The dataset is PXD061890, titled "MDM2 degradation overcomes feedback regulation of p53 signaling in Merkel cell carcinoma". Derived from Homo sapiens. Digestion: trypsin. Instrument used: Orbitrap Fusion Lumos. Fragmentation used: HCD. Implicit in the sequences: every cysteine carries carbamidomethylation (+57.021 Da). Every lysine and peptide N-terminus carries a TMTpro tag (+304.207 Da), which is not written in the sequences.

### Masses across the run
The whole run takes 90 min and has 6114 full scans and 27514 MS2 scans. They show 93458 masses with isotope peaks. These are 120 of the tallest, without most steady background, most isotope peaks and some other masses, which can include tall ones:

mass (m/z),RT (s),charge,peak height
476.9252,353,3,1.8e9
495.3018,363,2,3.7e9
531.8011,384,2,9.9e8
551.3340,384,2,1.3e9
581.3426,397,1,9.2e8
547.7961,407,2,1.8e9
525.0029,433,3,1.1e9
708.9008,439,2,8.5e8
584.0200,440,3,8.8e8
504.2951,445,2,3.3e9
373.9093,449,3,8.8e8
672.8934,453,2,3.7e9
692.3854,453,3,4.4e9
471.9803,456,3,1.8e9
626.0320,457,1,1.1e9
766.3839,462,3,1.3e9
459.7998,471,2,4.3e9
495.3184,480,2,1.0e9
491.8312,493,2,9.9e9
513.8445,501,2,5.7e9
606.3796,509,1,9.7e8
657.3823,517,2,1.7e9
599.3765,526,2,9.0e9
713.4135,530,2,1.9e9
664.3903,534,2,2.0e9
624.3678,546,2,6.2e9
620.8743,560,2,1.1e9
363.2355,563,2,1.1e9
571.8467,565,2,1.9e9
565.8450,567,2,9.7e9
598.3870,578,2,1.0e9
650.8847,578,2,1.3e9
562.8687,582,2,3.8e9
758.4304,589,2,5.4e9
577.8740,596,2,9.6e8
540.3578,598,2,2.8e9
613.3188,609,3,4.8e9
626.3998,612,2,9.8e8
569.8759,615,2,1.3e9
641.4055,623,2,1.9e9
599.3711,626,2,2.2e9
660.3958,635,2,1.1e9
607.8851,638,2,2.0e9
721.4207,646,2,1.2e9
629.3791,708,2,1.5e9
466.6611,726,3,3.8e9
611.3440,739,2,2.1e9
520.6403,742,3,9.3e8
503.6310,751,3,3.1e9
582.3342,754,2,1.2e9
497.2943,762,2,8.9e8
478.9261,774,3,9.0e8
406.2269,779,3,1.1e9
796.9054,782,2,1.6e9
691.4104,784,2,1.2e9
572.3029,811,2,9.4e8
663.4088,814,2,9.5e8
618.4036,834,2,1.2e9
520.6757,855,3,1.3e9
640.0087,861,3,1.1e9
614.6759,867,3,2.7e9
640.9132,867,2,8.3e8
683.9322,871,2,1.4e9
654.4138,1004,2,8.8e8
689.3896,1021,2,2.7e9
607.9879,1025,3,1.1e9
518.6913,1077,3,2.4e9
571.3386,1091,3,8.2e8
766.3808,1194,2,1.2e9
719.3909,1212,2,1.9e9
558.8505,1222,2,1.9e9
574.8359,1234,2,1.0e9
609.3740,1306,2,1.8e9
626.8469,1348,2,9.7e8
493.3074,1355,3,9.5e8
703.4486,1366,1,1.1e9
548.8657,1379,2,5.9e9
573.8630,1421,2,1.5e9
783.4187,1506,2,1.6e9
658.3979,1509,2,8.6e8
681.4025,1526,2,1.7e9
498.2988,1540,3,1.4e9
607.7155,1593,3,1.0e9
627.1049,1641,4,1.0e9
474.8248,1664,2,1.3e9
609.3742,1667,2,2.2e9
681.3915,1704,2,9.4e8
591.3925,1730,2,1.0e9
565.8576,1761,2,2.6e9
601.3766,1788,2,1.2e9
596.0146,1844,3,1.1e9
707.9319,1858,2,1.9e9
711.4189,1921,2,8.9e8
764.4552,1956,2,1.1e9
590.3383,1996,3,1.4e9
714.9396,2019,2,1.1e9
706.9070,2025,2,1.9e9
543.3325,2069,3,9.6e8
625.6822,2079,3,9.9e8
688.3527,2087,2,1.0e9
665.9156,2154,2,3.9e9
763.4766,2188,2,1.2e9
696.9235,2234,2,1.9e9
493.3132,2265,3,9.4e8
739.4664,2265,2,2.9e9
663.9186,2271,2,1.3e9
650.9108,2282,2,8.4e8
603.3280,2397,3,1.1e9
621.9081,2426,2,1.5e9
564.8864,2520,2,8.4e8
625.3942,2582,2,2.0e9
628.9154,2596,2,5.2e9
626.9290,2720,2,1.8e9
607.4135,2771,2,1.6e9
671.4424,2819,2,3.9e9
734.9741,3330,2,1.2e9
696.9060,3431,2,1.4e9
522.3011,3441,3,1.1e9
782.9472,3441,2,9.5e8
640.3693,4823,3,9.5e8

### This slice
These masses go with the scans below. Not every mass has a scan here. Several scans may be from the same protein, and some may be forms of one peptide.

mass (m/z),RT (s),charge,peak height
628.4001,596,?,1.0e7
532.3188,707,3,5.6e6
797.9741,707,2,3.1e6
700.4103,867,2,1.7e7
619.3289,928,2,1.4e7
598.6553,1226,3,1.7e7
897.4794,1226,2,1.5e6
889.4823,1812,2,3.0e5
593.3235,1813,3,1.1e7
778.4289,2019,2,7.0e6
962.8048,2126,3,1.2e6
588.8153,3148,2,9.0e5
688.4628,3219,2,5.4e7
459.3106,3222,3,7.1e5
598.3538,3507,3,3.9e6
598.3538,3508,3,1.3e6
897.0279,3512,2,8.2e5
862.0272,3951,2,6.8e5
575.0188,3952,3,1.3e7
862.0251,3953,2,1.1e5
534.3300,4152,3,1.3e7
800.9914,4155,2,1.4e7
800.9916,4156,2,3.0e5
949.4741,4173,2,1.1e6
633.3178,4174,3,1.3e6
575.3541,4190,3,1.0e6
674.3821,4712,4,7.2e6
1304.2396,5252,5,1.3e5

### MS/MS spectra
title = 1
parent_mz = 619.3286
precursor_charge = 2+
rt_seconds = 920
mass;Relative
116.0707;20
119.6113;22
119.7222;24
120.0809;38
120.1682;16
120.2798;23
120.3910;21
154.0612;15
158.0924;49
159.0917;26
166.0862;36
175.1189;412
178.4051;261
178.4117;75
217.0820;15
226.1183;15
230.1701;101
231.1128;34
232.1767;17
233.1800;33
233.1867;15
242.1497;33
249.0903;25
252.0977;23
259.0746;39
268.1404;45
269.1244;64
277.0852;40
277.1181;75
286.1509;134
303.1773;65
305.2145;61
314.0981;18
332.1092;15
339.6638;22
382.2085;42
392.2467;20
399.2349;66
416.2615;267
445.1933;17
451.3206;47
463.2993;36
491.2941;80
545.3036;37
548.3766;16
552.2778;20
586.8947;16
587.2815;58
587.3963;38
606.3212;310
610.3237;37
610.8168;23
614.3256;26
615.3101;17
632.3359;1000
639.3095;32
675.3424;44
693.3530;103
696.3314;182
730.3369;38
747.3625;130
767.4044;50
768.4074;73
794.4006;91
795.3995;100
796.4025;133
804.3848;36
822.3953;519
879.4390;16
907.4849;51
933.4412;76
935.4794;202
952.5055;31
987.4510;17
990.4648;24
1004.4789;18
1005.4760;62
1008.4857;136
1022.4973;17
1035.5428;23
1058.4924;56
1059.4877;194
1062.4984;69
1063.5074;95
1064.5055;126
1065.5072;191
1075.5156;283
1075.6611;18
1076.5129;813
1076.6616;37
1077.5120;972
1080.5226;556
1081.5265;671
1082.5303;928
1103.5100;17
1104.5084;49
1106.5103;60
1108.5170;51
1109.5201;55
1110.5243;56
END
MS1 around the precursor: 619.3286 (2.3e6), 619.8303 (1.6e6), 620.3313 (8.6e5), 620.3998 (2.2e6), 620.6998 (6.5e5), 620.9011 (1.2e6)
Assignment: WDSELQR
Assignment confidence: almost certain
Close rivals: none close
From: GPI-anchor transamidase component PIGT (PIGT, Q969N2)
What each peak is:
  175.1189 y1
  303.1773 y2
  416.2615 y3
  545.3036 y4
  632.3359 y5
  747.3625 y6
  491.2941 b1
  606.3212 b2
  693.3530 b3
  822.3953 b4
  935.4794 b5
  158.0924 y1-NH3
  286.1509 y2-NH3
  399.2349 y3-NH3
  614.3256 y5-H2O
  615.3101 y5-NH3
  730.3369 y6-NH3
  675.3424 b3-H2O
  804.3848 b4-H2O
  463.2993 a1
  794.4006 a4
  907.4849 a5
  610.3237 parent-H2O 2+
  610.8168 parent-NH3 2+
  314.0981 internal-DSE-H2O
  332.1092 internal-DSE
  445.1933 internal-DSEL
  159.0917 immonium W
  305.2145 cleaved tag

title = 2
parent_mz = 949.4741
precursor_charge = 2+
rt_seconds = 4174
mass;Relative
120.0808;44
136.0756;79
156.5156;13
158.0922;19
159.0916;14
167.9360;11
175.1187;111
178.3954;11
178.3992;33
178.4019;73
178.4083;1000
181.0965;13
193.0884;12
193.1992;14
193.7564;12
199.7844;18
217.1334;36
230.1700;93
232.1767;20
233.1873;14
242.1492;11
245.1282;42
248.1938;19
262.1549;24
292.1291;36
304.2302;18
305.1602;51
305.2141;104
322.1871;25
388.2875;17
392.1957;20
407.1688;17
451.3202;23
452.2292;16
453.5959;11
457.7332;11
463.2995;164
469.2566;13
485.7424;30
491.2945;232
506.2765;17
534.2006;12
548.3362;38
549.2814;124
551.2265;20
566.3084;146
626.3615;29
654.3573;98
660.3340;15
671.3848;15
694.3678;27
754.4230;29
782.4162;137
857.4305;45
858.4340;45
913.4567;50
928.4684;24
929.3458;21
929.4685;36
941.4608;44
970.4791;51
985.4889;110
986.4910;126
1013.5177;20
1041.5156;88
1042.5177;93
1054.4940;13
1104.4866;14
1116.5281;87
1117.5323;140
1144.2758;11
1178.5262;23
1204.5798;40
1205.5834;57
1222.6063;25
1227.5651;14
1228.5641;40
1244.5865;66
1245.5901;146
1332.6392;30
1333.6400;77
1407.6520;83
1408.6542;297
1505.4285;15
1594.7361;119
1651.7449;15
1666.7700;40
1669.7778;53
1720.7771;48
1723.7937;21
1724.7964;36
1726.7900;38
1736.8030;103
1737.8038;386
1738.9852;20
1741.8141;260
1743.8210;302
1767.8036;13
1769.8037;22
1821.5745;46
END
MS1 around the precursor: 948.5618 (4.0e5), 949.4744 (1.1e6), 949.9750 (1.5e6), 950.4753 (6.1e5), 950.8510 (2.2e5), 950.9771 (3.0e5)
Assignment: WYQMGAYQPFFR
Assignment confidence: almost certain
Close rivals: none close
From: Neutral alpha-glucosidase AB (GANAB, Q14697)
What each peak is:
  175.1187 y1
  322.1871 y2
  469.2566 y3
  566.3084 y4
  694.3678 y5
  857.4305 y6
  928.4684 y7
  985.4889 y8
  1116.5281 y9
  1244.5865 y10
  1407.6520 y11
  491.2945 b1
  654.3573 b2
  782.4162 b3
  913.4567 b4
  970.4791 b5
  1041.5156 b6
  1204.5798 b7
  1332.6392 b8
  158.0922 y1-NH3
  305.1602 y2-NH3
  452.2292 y3-NH3
  549.2814 y4-NH3
  1227.5651 y10-NH3
  463.2995 a1
  626.3615 a2
  754.4230 a3
  1013.5177 a6
  292.1291 internal-GAY
  392.1957 internal-PFF
  120.0808 immonium F
  136.0756 immonium Y
  159.0916 immonium W
  305.2141 cleaved tag
  858.4340 y6 M+1
  986.4910 y8 M+1
  1042.5177 b6 M+1
  1205.5834 b7 M+1

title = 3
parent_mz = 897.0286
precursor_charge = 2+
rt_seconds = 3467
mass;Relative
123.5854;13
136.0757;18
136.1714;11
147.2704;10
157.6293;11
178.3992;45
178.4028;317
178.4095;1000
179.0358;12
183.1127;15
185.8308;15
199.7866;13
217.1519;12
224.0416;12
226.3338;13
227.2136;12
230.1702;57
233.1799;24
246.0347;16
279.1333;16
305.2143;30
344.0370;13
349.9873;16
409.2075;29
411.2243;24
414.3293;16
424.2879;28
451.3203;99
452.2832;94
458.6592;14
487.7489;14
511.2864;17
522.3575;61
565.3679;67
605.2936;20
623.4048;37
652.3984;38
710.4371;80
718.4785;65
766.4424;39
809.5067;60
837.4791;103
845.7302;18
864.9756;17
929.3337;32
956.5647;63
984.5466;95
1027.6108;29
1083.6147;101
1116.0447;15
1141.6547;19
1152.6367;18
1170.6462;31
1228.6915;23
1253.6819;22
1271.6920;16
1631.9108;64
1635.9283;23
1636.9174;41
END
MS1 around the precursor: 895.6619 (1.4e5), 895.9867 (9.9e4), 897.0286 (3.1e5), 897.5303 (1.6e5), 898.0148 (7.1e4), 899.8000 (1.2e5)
Assignment: FLSNAFVSTAK
Assignment confidence: almost certain
Close rivals: none close
From: Tudor-interacting repair regulator protein (NUDT16L1, Q9BRJ7)
What each peak is:
  451.3203 y1
  522.3575 y2
  623.4048 y3
  710.4371 y4
  809.5067 y5
  1027.6108 y7
  1141.6547 y8
  1228.6915 y9
  452.2832 b1
  565.3679 b2
  652.3984 b3
  766.4424 b4
  837.4791 b5
  984.5466 b6
  1083.6147 b7
  1170.6462 b8
  1271.6920 b9
  1152.6367 b8-H2O
  1253.6819 b9-H2O
  424.2879 a1
  305.2143 cleaved tag

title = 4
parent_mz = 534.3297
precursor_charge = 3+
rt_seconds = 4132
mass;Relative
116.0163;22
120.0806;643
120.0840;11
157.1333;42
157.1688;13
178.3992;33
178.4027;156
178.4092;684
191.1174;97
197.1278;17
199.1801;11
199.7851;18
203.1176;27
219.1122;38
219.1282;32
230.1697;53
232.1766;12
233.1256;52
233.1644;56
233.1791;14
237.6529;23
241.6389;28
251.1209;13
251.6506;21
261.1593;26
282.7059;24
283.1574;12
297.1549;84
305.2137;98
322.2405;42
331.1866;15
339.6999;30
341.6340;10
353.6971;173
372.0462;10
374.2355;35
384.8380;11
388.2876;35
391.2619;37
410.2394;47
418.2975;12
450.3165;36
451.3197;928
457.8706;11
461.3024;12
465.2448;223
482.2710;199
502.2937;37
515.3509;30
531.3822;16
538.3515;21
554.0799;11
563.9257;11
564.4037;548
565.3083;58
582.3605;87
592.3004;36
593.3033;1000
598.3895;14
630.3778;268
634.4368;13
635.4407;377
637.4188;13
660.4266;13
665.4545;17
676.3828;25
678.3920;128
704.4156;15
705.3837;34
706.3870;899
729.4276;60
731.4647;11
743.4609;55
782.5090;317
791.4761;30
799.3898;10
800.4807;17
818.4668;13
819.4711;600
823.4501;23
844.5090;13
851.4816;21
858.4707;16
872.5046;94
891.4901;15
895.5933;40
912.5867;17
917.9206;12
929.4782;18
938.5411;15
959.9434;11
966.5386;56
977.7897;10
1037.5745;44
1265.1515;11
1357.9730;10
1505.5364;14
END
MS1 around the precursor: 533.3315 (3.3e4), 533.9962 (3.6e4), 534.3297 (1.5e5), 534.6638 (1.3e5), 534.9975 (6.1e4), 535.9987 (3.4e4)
Assignment: CQLLFALK
Assignment confidence: almost certain
Close rivals: none close
From: Tudor-interacting repair regulator protein (NUDT16L1, Q9BRJ7)
What each peak is:
  451.3197 y1
  564.4037 y2
  282.7059 y2 2+
  635.4407 y3
  782.5090 y4
  895.5933 y5
  465.2448 b1
  593.3033 b2
  706.3870 b3
  819.4711 b4
  966.5386 b5
  1037.5745 b6
  565.3083 a2
  678.3920 a3
  791.4761 a4
  938.5411 a5
  191.1174 internal-FA-CO
  219.1122 internal-FA
  233.1644 internal-LF-CO
  261.1593 internal-LF
  120.0806 immonium F
  305.2137 cleaved tag

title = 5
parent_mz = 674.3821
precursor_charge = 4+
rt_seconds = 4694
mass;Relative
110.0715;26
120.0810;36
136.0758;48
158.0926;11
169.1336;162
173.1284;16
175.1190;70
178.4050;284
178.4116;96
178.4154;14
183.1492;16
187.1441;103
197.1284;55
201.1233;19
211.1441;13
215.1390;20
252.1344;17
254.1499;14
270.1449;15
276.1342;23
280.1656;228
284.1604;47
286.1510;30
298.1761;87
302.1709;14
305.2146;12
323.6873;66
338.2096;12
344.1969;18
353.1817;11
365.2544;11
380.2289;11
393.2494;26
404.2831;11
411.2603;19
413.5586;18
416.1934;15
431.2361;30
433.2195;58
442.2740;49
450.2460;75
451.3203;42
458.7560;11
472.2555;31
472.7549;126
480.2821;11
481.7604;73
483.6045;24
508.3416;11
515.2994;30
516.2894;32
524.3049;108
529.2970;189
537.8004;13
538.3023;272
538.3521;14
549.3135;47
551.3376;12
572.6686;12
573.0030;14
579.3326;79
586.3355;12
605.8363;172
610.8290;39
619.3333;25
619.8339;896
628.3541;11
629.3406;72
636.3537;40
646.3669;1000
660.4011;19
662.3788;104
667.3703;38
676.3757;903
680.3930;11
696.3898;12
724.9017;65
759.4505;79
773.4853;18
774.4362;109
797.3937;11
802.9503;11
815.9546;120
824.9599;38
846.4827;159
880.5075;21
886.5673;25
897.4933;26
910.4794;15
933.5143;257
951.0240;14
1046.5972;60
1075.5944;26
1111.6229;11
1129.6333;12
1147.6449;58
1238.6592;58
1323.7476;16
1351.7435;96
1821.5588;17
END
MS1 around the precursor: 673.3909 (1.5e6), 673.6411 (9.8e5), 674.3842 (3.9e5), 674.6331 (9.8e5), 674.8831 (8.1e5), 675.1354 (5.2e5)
Assignment: HHGPQTLYLPVTLSSIPVFQR
Assignment confidence: almost certain
Close rivals: none close
From: Neutral alpha-glucosidase AB (GANAB, Q14697)
What each peak is:
  175.1190 y1
  450.2460 y3
  549.3135 y4
  646.3669 y5
  323.6873 y5 2+
  759.4505 y6
  380.2289 y6 2+
  846.4827 y7
  933.5143 y8
  1046.5972 y9
  1147.6449 y10
  442.2740 b1
  579.3326 b2
  636.3537 b3
  431.2361 b5 2+
  481.7604 b6 2+
  1075.5944 b7
  538.3023 b7 2+
  1238.6592 b8
  619.8339 b8 2+
  413.5586 b8 3+
  1351.7435 b9
  676.3757 b9 2+
  724.9017 b10 2+
  483.6045 b10 3+
  774.4362 b11 2+
  824.9599 b12 2+
  158.0926 y1-NH3
  286.1510 y2-NH3
  433.2195 y3-NH3
  629.3406 y5-NH3
  1129.6333 y10-H2O
  472.7549 b6-H2O 2+
  529.2970 b7-H2O 2+
  610.8290 b8-H2O 2+
  667.3703 b9-H2O 2+
  815.9546 b12-H2O 2+
  551.3376 a2
  1323.7476 a9
  169.1336 internal-PV-CO
  173.1284 internal-VT-CO
  183.1492 internal-LP-CO
  187.1441 internal-TL-CO
  197.1284 internal-PV
  201.1233 internal-VT
  211.1441 internal-LP
  215.1390 internal-TL
  276.1342 internal-FQ
  280.1656 internal-PVT-H2O
  284.1604 internal-TLS-H2O
  298.1761 internal-PVT
  302.1709 internal-TLS
  344.1969 internal-PVF
  411.2603 internal-LPVT
  472.2555 internal-PVFQ
  110.0715 immonium H
  120.0810 immonium F
  136.0758 immonium Y
  305.2146 cleaved tag

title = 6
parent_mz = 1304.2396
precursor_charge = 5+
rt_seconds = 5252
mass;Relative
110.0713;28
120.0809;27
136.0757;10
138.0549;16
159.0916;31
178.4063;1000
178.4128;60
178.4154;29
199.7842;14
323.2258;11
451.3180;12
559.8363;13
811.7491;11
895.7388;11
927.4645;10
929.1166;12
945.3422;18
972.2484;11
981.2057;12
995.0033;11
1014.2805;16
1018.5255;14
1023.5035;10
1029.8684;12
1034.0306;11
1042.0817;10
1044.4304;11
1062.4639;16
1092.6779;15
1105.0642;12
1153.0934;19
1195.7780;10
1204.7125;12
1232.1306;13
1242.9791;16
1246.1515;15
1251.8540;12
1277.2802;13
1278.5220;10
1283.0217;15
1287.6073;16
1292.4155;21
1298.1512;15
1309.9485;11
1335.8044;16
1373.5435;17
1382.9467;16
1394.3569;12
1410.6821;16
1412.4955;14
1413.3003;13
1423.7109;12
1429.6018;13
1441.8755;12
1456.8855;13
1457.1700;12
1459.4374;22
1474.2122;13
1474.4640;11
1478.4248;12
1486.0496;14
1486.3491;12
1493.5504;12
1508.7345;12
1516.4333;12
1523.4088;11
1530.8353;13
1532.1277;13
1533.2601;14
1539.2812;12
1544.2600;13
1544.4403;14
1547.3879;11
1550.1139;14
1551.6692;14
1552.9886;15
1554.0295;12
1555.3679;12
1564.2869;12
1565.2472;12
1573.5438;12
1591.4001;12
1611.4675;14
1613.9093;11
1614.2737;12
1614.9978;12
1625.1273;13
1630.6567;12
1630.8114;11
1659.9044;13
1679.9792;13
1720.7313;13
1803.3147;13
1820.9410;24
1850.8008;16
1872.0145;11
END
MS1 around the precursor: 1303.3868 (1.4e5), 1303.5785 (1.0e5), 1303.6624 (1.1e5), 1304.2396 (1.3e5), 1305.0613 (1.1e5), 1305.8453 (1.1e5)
Assignment: none found

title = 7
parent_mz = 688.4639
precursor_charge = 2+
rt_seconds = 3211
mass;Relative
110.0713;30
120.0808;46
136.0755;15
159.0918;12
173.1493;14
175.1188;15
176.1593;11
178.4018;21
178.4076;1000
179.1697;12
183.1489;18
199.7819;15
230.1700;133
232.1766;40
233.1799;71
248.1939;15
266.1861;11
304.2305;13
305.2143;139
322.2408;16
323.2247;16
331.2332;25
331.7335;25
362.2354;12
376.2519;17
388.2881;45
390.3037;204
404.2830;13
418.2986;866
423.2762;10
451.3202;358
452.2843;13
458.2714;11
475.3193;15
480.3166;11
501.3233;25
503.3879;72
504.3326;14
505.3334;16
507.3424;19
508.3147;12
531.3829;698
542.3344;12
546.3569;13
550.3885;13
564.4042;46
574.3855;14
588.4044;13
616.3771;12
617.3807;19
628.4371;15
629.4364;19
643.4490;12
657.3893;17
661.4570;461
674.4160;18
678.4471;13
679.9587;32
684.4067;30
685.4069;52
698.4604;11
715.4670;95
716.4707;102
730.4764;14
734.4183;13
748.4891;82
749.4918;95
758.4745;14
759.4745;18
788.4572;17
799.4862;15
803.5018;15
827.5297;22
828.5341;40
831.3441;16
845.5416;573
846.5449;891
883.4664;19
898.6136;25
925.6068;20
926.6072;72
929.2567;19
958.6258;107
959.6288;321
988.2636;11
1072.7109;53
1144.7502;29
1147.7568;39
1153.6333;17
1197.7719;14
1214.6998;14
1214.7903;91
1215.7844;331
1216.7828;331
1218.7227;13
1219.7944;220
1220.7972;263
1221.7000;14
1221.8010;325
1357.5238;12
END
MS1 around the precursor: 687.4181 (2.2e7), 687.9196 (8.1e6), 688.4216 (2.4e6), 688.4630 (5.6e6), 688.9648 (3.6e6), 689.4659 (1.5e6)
Assignment: LLPSPLK
Assignment confidence: almost certain
Close rivals: none close
From: Integrator complex subunit 9 (INTS9, Q9NV88)
What each peak is:
  451.3202 y1
  564.4042 y2
  661.4570 y3
  748.4891 y4
  845.5416 y5
  423.2762 y5 2+
  958.6258 y6
  418.2986 b1
  531.3829 b2
  628.4371 b3
  715.4670 b4
  925.6068 b6
  643.4490 y3-H2O
  730.4764 y4-H2O
  827.5297 y5-H2O
  390.3037 a1
  503.3879 a2
  305.2143 cleaved tag

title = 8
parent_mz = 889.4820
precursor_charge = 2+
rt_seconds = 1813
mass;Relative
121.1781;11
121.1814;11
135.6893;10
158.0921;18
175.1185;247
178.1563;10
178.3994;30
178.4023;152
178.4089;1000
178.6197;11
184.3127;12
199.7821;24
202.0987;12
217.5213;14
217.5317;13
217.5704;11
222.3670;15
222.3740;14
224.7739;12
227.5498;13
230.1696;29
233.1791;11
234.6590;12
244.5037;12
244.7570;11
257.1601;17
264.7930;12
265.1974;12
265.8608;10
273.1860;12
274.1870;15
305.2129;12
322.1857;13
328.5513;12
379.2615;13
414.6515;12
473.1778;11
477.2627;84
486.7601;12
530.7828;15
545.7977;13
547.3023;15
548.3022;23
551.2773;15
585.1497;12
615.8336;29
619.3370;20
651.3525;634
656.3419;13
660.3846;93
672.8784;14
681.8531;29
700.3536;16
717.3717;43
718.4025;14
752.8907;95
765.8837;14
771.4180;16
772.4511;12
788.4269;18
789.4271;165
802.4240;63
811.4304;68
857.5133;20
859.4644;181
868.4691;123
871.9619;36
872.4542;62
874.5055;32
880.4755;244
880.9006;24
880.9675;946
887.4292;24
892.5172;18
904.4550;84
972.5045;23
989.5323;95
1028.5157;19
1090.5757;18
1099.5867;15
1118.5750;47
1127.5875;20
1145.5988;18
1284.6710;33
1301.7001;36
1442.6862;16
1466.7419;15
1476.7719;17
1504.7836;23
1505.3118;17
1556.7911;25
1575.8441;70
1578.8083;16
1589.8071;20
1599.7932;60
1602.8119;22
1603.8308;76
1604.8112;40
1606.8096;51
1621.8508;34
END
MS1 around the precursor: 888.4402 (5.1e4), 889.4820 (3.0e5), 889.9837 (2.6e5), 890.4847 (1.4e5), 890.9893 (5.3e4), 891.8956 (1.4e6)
Assignment: GDAAVRDELMAAVR
Assignment confidence: almost certain
Close rivals: none close
From: 26S proteasome non-ATPase regulatory subunit 6 (PSMD6, Q15008)
What each peak is:
  175.1185 y1
  274.1870 y2
  547.3023 y5
  660.3846 y6
  789.4271 y7
  904.4550 y8
  530.7828 y9 2+
  615.8336 y11 2+
  1301.7001 y12
  651.3525 y12 2+
  477.2627 b2
  548.3022 b3
  619.3370 b4
  718.4025 b5
  874.5055 b6
  989.5323 b7
  1118.5750 b8
  681.8531 b10 2+
  717.3717 b11 2+
  1504.7836 b12
  752.8907 b12 2+
  1603.8308 b13
  802.4240 b13 2+
  158.0921 y1-NH3
  257.1601 y2-NH3
  771.4180 y7-H2O
  887.4292 y8-NH3
  1284.6710 y12-NH3
  700.3536 y13-NH3 2+
  972.5045 b7-NH3
  486.7601 b7-NH3 2+
  551.2773 b8-NH3 2+
  1090.5757 a8
  1476.7719 a12
  1575.8441 a13
  880.4755 parent-H2O 2+
  880.9675 parent-NH3 2+
  305.2129 cleaved tag

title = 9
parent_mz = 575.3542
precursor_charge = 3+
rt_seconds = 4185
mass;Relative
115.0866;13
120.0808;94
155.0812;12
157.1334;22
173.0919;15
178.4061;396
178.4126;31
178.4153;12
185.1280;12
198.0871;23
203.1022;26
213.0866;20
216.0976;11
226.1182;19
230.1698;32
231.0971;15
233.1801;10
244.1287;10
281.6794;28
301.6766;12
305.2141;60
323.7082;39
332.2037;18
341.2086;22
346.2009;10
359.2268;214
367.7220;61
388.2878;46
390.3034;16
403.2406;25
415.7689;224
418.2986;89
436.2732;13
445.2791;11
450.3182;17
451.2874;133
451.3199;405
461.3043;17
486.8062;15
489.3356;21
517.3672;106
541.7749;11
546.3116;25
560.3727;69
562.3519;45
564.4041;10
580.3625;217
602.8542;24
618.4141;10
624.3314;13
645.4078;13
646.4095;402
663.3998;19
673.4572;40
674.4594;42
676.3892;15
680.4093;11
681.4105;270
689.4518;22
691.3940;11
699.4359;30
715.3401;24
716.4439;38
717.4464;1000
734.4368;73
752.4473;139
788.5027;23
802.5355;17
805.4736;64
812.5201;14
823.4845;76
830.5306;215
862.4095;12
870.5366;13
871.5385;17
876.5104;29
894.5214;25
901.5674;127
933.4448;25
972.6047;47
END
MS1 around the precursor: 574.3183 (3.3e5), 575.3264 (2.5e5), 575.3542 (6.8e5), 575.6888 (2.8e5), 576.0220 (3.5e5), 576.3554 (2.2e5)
Assignment: LVEALAAATEK
Assignment confidence: almost certain
Close rivals: none close
From: Tudor-interacting repair regulator protein (NUDT16L1, Q9BRJ7)
What each peak is:
  451.3199 y1
  580.3625 y2
  681.4105 y3
  341.2086 y3 2+
  752.4473 y4
  823.4845 y5
  894.5214 y6
  418.2986 b1
  517.3672 b2
  646.4095 b3
  717.4464 b4
  830.5306 b5
  901.5674 b6
  972.6047 b7
  562.3519 y2-H2O
  281.6794 y2-H2O 2+
  663.3998 y3-H2O
  332.2037 y3-H2O 2+
  734.4368 y4-H2O
  367.7220 y4-H2O 2+
  805.4736 y5-H2O
  403.2406 y5-H2O 2+
  876.5104 y6-H2O
  699.4359 b4-H2O
  812.5201 b5-H2O
  390.3034 a1
  618.4141 a3
  689.4518 a4
  802.5355 a5
  155.0812 internal-AT-H2O
  157.1334 internal-AL-CO
  173.0919 internal-AT
  185.1280 internal-AL
  203.1022 internal-TE-CO
  213.0866 internal-TE-H2O
  226.1182 internal-AAT-H2O
  231.0971 internal-TE
  244.1287 internal-AAT
  305.2141 cleaved tag

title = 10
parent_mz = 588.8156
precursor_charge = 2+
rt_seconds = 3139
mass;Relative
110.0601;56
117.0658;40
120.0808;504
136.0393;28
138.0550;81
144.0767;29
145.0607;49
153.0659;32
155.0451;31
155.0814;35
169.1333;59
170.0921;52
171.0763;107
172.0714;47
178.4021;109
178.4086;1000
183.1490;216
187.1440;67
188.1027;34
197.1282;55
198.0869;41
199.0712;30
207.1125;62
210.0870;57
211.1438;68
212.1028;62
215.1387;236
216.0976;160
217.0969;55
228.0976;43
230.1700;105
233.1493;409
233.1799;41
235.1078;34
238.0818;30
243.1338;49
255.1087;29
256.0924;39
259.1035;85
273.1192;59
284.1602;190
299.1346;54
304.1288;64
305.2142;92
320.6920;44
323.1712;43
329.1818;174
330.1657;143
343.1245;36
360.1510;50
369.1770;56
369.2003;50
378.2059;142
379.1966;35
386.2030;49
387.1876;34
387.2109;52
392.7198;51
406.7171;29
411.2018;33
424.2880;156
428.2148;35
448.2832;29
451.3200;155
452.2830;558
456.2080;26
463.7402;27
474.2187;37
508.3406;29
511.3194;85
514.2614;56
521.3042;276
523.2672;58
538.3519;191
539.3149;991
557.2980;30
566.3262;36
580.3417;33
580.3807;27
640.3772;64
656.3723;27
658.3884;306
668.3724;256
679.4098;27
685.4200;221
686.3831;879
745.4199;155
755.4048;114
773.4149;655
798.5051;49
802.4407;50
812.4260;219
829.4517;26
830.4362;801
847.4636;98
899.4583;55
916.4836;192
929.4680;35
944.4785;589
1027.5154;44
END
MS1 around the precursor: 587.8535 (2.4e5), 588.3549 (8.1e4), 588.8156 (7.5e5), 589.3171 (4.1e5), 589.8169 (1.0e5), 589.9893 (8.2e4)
Assignment: FSFSGNTL
Assignment confidence: almost certain
Close rivals: none close
From: Neutral alpha-glucosidase AB (GANAB, Q14697)
What each peak is:
  233.1493 y2
  452.2830 b1
  539.3149 b2
  686.3831 b3
  773.4149 b4
  830.4362 b5
  944.4785 b6
  215.1387 y2-H2O
  329.1818 y3-H2O
  330.1657 y3-NH3
  386.2030 y4-H2O
  387.1876 y4-NH3
  474.2187 y5-NH3
  521.3042 b2-H2O
  668.3724 b3-H2O
  755.4048 b4-H2O
  812.4260 b5-H2O
  1027.5154 b7-H2O
  424.2880 a1
  511.3194 a2
  658.3884 a3
  745.4199 a4
  802.4407 a5
  916.4836 a6
  117.0658 internal-SG-CO
  144.0767 internal-GN-CO
  145.0607 internal-SG
  172.0714 internal-GN
  188.1027 internal-NT-CO
  198.0869 internal-NT-H2O
  207.1125 internal-SF-CO
  216.0976 internal-NT
  217.0969 internal-SF-H2O
  235.1078 internal-SF
  255.1087 internal-GNT-H2O
  259.1035 internal-SGN
  273.1192 internal-GNT
  360.1510 internal-SGNT
  120.0808 immonium F
  305.2142 cleaved tag

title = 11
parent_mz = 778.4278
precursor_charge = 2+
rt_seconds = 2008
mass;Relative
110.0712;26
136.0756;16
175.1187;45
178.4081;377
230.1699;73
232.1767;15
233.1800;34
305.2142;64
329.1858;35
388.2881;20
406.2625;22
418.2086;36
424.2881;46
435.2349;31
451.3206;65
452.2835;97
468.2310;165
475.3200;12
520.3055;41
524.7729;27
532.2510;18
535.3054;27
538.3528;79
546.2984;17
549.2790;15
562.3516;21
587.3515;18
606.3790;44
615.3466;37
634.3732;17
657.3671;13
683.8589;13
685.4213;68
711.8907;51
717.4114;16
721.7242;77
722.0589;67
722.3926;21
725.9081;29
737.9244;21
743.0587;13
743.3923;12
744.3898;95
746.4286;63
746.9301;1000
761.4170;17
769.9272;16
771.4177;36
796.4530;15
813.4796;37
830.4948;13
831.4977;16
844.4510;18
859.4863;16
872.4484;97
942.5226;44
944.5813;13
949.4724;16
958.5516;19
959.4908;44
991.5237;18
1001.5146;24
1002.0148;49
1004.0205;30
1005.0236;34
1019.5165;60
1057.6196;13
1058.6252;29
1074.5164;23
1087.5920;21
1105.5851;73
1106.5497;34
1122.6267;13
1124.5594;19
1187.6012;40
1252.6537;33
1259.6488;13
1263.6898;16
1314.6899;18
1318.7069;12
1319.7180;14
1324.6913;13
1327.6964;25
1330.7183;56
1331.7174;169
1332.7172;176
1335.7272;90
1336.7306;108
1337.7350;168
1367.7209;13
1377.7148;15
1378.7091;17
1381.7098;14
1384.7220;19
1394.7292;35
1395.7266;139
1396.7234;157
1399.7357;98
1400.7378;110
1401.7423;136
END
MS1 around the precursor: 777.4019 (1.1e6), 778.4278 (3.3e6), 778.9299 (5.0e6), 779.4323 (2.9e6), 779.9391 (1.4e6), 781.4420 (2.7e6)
Assignment: TEVM[Oxidation]LLNPYR
Assignment confidence: highly likely
Close rivals: none close
From: PMS1 protein homolog 1 (PMS1, P54277)
What each peak is:
  175.1187 y1
  435.2349 y3
  549.2790 y4
  406.2625 b1
  535.3054 b2
  634.3732 b3
  418.2086 y3-NH3
  532.2510 y4-NH3
  717.4114 b4-CH4SO
  830.4948 b5-CH4SO
  1057.6196 b7-CH4SO
  606.3790 a3
  746.4286 parent-CH4SO 2+
  136.0756 immonium Y
  305.2142 cleaved tag

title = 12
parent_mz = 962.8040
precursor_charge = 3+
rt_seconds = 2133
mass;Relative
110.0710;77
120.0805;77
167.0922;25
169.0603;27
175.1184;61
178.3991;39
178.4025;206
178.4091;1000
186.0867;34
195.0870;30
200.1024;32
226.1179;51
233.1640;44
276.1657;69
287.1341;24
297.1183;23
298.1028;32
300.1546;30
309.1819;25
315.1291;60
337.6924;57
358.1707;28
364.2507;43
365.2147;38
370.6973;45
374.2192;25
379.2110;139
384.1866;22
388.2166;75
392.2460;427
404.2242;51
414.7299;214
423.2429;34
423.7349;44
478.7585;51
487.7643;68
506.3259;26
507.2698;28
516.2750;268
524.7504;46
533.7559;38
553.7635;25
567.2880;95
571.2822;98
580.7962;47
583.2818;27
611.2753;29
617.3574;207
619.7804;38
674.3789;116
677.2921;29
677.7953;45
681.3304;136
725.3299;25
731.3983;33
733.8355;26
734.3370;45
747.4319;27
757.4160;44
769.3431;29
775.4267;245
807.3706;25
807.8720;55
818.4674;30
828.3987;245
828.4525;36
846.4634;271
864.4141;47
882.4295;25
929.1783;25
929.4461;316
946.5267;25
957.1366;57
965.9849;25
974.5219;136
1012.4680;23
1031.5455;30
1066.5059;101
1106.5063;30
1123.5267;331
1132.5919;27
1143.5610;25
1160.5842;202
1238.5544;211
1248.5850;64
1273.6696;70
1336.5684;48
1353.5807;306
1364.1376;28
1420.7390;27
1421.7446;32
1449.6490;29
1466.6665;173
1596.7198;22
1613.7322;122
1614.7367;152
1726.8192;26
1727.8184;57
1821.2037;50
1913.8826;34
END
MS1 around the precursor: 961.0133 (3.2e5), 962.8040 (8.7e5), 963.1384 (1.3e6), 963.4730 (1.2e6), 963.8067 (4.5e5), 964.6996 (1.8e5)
Assignment: SPQGTAQGELFLDDGHTFNYQTR
Assignment confidence: almost certain
Close rivals: none close
From: Neutral alpha-glucosidase AB (GANAB, Q14697)
What each peak is:
  175.1184 y1
  276.1657 y2
  404.2242 y3
  567.2880 y4
  681.3304 y5
  828.3987 y6
  929.4461 y7
  1066.5059 y8
  533.7559 y8 2+
  1123.5267 y9
  1238.5544 y10
  619.7804 y10 2+
  1353.5807 y11
  677.2921 y11 2+
  1466.6665 y12
  733.8355 y12 2+
  1613.7322 y13
  807.3706 y13 2+
  1726.8192 y14
  392.2460 b1
  617.3574 b3
  674.3789 b4
  775.4267 b5
  846.4634 b6
  974.5219 b7
  1031.5455 b8
  1160.5842 b9
  1273.6696 b10
  1420.7390 b11
  524.7504 y8-H2O 2+
  1106.5063 y9-NH3
  1449.6490 y12-NH3
  1596.7198 y13-NH3
  1012.4680 y17-NH3 2+
  757.4160 b5-H2O
  828.4525 b6-H2O
  1143.5610 b9-NH3
  364.2507 a1
  747.4319 a5
  818.4674 a6
  946.5267 a7
  1132.5919 a9
  957.1366 parent-NH3 3+
  167.0922 internal-GH-CO
  186.0867 internal-QG
  195.0870 internal-GH
  200.1024 internal-AQ
  226.1179 internal-PQ
  287.1341 internal-QGT
  297.1183 internal-QGE-H2O
  300.1546 internal-GEL
  315.1291 internal-QGE
  358.1707 internal-QGTA
  384.1866 internal-PQGT
  583.2818 internal-PQGTAQ
  110.0710 immonium H
  120.0805 immonium F
  677.7953 y11 2+ M+1
  734.3370 y12 2+ M+1
  1421.7446 b11 M+1
  1614.7367 y13 M+1

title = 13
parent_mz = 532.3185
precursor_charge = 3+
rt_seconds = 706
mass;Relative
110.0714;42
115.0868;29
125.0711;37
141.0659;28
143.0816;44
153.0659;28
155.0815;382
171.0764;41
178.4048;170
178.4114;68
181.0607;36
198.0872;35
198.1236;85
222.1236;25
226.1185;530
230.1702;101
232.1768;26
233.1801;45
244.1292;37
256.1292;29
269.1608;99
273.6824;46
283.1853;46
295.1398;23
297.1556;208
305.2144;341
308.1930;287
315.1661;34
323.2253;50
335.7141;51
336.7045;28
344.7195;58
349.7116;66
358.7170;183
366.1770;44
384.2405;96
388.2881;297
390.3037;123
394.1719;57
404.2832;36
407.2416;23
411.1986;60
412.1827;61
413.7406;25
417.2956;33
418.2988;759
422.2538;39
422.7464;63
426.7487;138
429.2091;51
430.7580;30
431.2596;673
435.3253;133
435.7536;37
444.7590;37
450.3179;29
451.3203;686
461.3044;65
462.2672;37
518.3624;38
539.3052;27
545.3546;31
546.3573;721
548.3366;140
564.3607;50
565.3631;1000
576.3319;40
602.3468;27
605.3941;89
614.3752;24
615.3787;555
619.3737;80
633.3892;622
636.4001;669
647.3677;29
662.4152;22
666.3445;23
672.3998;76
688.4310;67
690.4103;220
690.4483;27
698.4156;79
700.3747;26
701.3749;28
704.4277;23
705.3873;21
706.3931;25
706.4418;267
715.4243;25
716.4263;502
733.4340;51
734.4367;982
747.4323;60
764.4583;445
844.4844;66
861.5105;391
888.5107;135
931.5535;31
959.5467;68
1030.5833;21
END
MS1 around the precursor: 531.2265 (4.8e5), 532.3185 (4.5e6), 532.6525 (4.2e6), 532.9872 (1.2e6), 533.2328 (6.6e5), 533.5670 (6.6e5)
Assignment: LQSTPGAANK
Assignment confidence: almost certain
Close rivals: none close
From: mRNA-decapping enzyme 1B (DCP1B, Q8IZD4)
What each peak is:
  451.3203 y1
  565.3631 y2
  283.1853 y2 2+
  636.4001 y3
  764.4583 y5
  861.5105 y6
  431.2596 y6 2+
  418.2988 b1
  546.3573 b2
  633.3892 b3
  734.4367 b4
  888.5107 b6
  959.5467 b7
  1030.5833 b8
  548.3366 y2-NH3
  619.3737 y3-NH3
  690.4103 y4-NH3
  747.4323 y5-NH3
  844.4844 y6-NH3
  422.7464 y6-NH3 2+
  615.3787 b3-H2O
  716.4263 b4-H2O
  390.3037 a1
  518.3624 a2
  605.3941 a3
  706.4418 a4
  931.5535 a7
  115.0868 internal-AA-CO
  143.0816 internal-AA
  155.0815 internal-PG
  226.1185 internal-PGA
  256.1292 internal-TPG
  297.1556 internal-PGAA
  411.1986 internal-PGAAN
  305.2144 cleaved tag

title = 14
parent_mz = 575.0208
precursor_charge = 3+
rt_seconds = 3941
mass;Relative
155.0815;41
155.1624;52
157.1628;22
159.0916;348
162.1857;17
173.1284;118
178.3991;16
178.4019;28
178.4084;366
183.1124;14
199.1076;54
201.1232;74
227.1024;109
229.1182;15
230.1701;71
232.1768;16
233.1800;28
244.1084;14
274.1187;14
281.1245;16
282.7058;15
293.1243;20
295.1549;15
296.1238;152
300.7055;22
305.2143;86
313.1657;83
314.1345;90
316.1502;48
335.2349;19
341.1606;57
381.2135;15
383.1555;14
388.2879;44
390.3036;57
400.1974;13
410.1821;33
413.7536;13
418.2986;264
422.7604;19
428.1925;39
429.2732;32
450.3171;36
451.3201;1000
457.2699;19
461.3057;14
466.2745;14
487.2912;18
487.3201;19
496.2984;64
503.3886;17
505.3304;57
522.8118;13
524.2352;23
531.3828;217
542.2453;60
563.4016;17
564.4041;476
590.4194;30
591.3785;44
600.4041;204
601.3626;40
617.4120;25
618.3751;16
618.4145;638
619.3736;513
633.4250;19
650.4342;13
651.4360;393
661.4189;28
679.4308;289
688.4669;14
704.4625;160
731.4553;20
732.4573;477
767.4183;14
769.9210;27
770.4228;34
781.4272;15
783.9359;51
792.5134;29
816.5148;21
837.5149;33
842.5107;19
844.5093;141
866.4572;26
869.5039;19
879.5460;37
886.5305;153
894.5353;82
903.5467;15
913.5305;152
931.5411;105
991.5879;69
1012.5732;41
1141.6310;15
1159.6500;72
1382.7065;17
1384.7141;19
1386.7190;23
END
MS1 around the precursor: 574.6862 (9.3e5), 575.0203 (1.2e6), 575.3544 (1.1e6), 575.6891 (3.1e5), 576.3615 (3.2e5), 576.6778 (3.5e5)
Assignment: LSNLPGWSLK
Assignment confidence: almost certain
Close rivals: none close
From: Integrator complex subunit 9 (INTS9, Q9NV88)
What each peak is:
  451.3201 y1
  564.4041 y2
  282.7058 y2 2+
  651.4360 y3
  837.5149 y4
  894.5353 y5
  991.5879 y6
  496.2984 y6 2+
  418.2986 b1
  505.3304 b2
  619.3736 b3
  732.4573 b4
  886.5305 b6
  1159.6500 b8
  633.4250 y3-H2O
  487.2912 y6-H2O 2+
  487.3201 b2-H2O
  601.3626 b3-H2O
  869.5039 b6-NH3
  1141.6310 b8-H2O
  390.3036 a1
  591.3785 a3
  704.4625 a4
  155.0815 internal-PG
  173.1284 internal-SL-CO
  183.1124 internal-SL-H2O
  201.1232 internal-SL
  244.1084 internal-GW
  274.1187 internal-WS
  341.1606 internal-PGW
  428.1925 internal-PGWS
  159.0916 immonium W
  305.2143 cleaved tag

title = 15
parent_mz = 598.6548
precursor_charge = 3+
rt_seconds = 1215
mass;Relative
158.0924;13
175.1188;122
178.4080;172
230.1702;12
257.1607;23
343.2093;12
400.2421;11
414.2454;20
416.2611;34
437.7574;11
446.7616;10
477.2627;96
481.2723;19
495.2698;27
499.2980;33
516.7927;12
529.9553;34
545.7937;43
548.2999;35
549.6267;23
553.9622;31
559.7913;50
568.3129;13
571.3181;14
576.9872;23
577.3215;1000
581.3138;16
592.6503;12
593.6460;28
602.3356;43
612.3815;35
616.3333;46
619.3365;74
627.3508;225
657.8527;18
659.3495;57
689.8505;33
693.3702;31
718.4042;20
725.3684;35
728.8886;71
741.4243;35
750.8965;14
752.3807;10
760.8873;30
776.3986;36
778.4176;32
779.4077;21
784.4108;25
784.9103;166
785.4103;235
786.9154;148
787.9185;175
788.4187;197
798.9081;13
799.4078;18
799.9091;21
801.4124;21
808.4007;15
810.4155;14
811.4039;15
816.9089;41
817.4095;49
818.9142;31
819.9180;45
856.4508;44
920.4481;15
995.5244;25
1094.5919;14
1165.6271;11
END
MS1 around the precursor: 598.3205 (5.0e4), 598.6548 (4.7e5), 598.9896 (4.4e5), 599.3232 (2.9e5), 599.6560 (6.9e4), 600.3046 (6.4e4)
Relative to scan 8, the neutral mass is about 15.99 Da heavier. The peaks in common include scan 8's b2, b3, b4, b5 and y1. Moved by the same mass, divided by the ion's charge: that scan's b10 2+ to 689.8505, b11 2+ to 725.3684, b12 2+ to 760.8873, b13 2+ to 810.4155, y8 to 920.4481.
Assignment: GDAAVRDELM[Oxidation]AAVR
Assignment confidence: almost certain
Close rivals: none close
From: 26S proteasome non-ATPase regulatory subunit 6 (PSMD6, Q15008)
What each peak is:
  175.1188 y1
  416.2611 y4
  920.4481 y8
  659.3495 y12 2+
  477.2627 b2
  548.2999 b3
  619.3365 b4
  718.4042 b5
  437.7574 b6 2+
  495.2698 b7 2+
  559.7913 b8 2+
  616.3333 b9 2+
  689.8505 b10 2+
  725.3684 b11 2+
  760.8873 b12 2+
  810.4155 b13 2+
  158.0924 y1-NH3
  257.1607 y2-NH3
  499.2980 y5-CH4SO
  612.3815 y6-CH4SO
  741.4243 y7-CH4SO
  856.4508 y8-CH4SO
  627.3508 y12-CH4SO 2+
  752.3807 b12-NH3 2+
  801.4124 b13-H2O 2+
  577.3215 parent-CH4SO 3+
  592.6503 parent-H2O 3+

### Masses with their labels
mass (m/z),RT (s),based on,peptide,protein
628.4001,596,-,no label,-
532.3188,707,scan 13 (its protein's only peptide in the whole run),LQSTPGAANK,DCP1B (rests on one peptide)
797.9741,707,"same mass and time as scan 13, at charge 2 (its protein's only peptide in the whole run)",LQSTPGAANK,DCP1B (rests on one peptide)
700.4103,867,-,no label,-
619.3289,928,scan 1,WDSELQR,PIGT
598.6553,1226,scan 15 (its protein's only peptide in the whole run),GDAAVRDELM[Oxidation]AAVR,PSMD6 (rests on one peptide)
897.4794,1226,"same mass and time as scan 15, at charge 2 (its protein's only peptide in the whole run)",GDAAVRDELM[Oxidation]AAVR,PSMD6 (rests on one peptide)
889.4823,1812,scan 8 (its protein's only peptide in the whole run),GDAAVRDELMAAVR,PSMD6 (rests on one peptide)
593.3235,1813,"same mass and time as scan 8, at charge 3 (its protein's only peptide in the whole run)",GDAAVRDELMAAVR,PSMD6 (rests on one peptide)
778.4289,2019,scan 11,TEVM[Oxidation]LLNPYR,PMS1
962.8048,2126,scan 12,SPQGTAQGELFLDDGHTFNYQTR,GANAB
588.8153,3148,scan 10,FSFSGNTL,GANAB
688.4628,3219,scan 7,LLPSPLK,INTS9
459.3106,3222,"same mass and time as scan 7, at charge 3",LLPSPLK,INTS9
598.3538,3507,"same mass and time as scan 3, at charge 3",FLSNAFVSTAK,NUDT16L1
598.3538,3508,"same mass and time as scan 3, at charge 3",FLSNAFVSTAK,NUDT16L1
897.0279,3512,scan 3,FLSNAFVSTAK,NUDT16L1
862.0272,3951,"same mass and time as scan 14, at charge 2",LSNLPGWSLK,INTS9
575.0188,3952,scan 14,LSNLPGWSLK,INTS9
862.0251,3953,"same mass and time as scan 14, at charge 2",LSNLPGWSLK,INTS9
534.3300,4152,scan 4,CQLLFALK,NUDT16L1
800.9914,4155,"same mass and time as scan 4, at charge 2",CQLLFALK,NUDT16L1
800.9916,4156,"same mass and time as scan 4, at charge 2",CQLLFALK,NUDT16L1
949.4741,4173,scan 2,WYQMGAYQPFFR,GANAB
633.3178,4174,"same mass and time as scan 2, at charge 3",WYQMGAYQPFFR,GANAB
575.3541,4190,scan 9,LVEALAAATEK,NUDT16L1
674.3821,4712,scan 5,HHGPQTLYLPVTLSSIPVFQR,GANAB
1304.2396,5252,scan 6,no label,-

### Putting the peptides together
- Scans 2, 5, 10 and 12: 4 peptides of Neutral alpha-glucosidase AB (GANAB, Q14697). These scans cover residues 663-674, 785-805, 835-857 and 865-872 of its 944 residues.
- Scans 3, 4 and 9: 3 peptides of Tudor-interacting repair regulator protein (NUDT16L1, Q9BRJ7). These scans cover residues 160-178 and 188-198 of its 211 residues.
- Scans 7 and 14: 2 peptides of Integrator complex subunit 9 (INTS9, Q9NV88). These scans cover residues 49-58 and 164-170 of its 658 residues.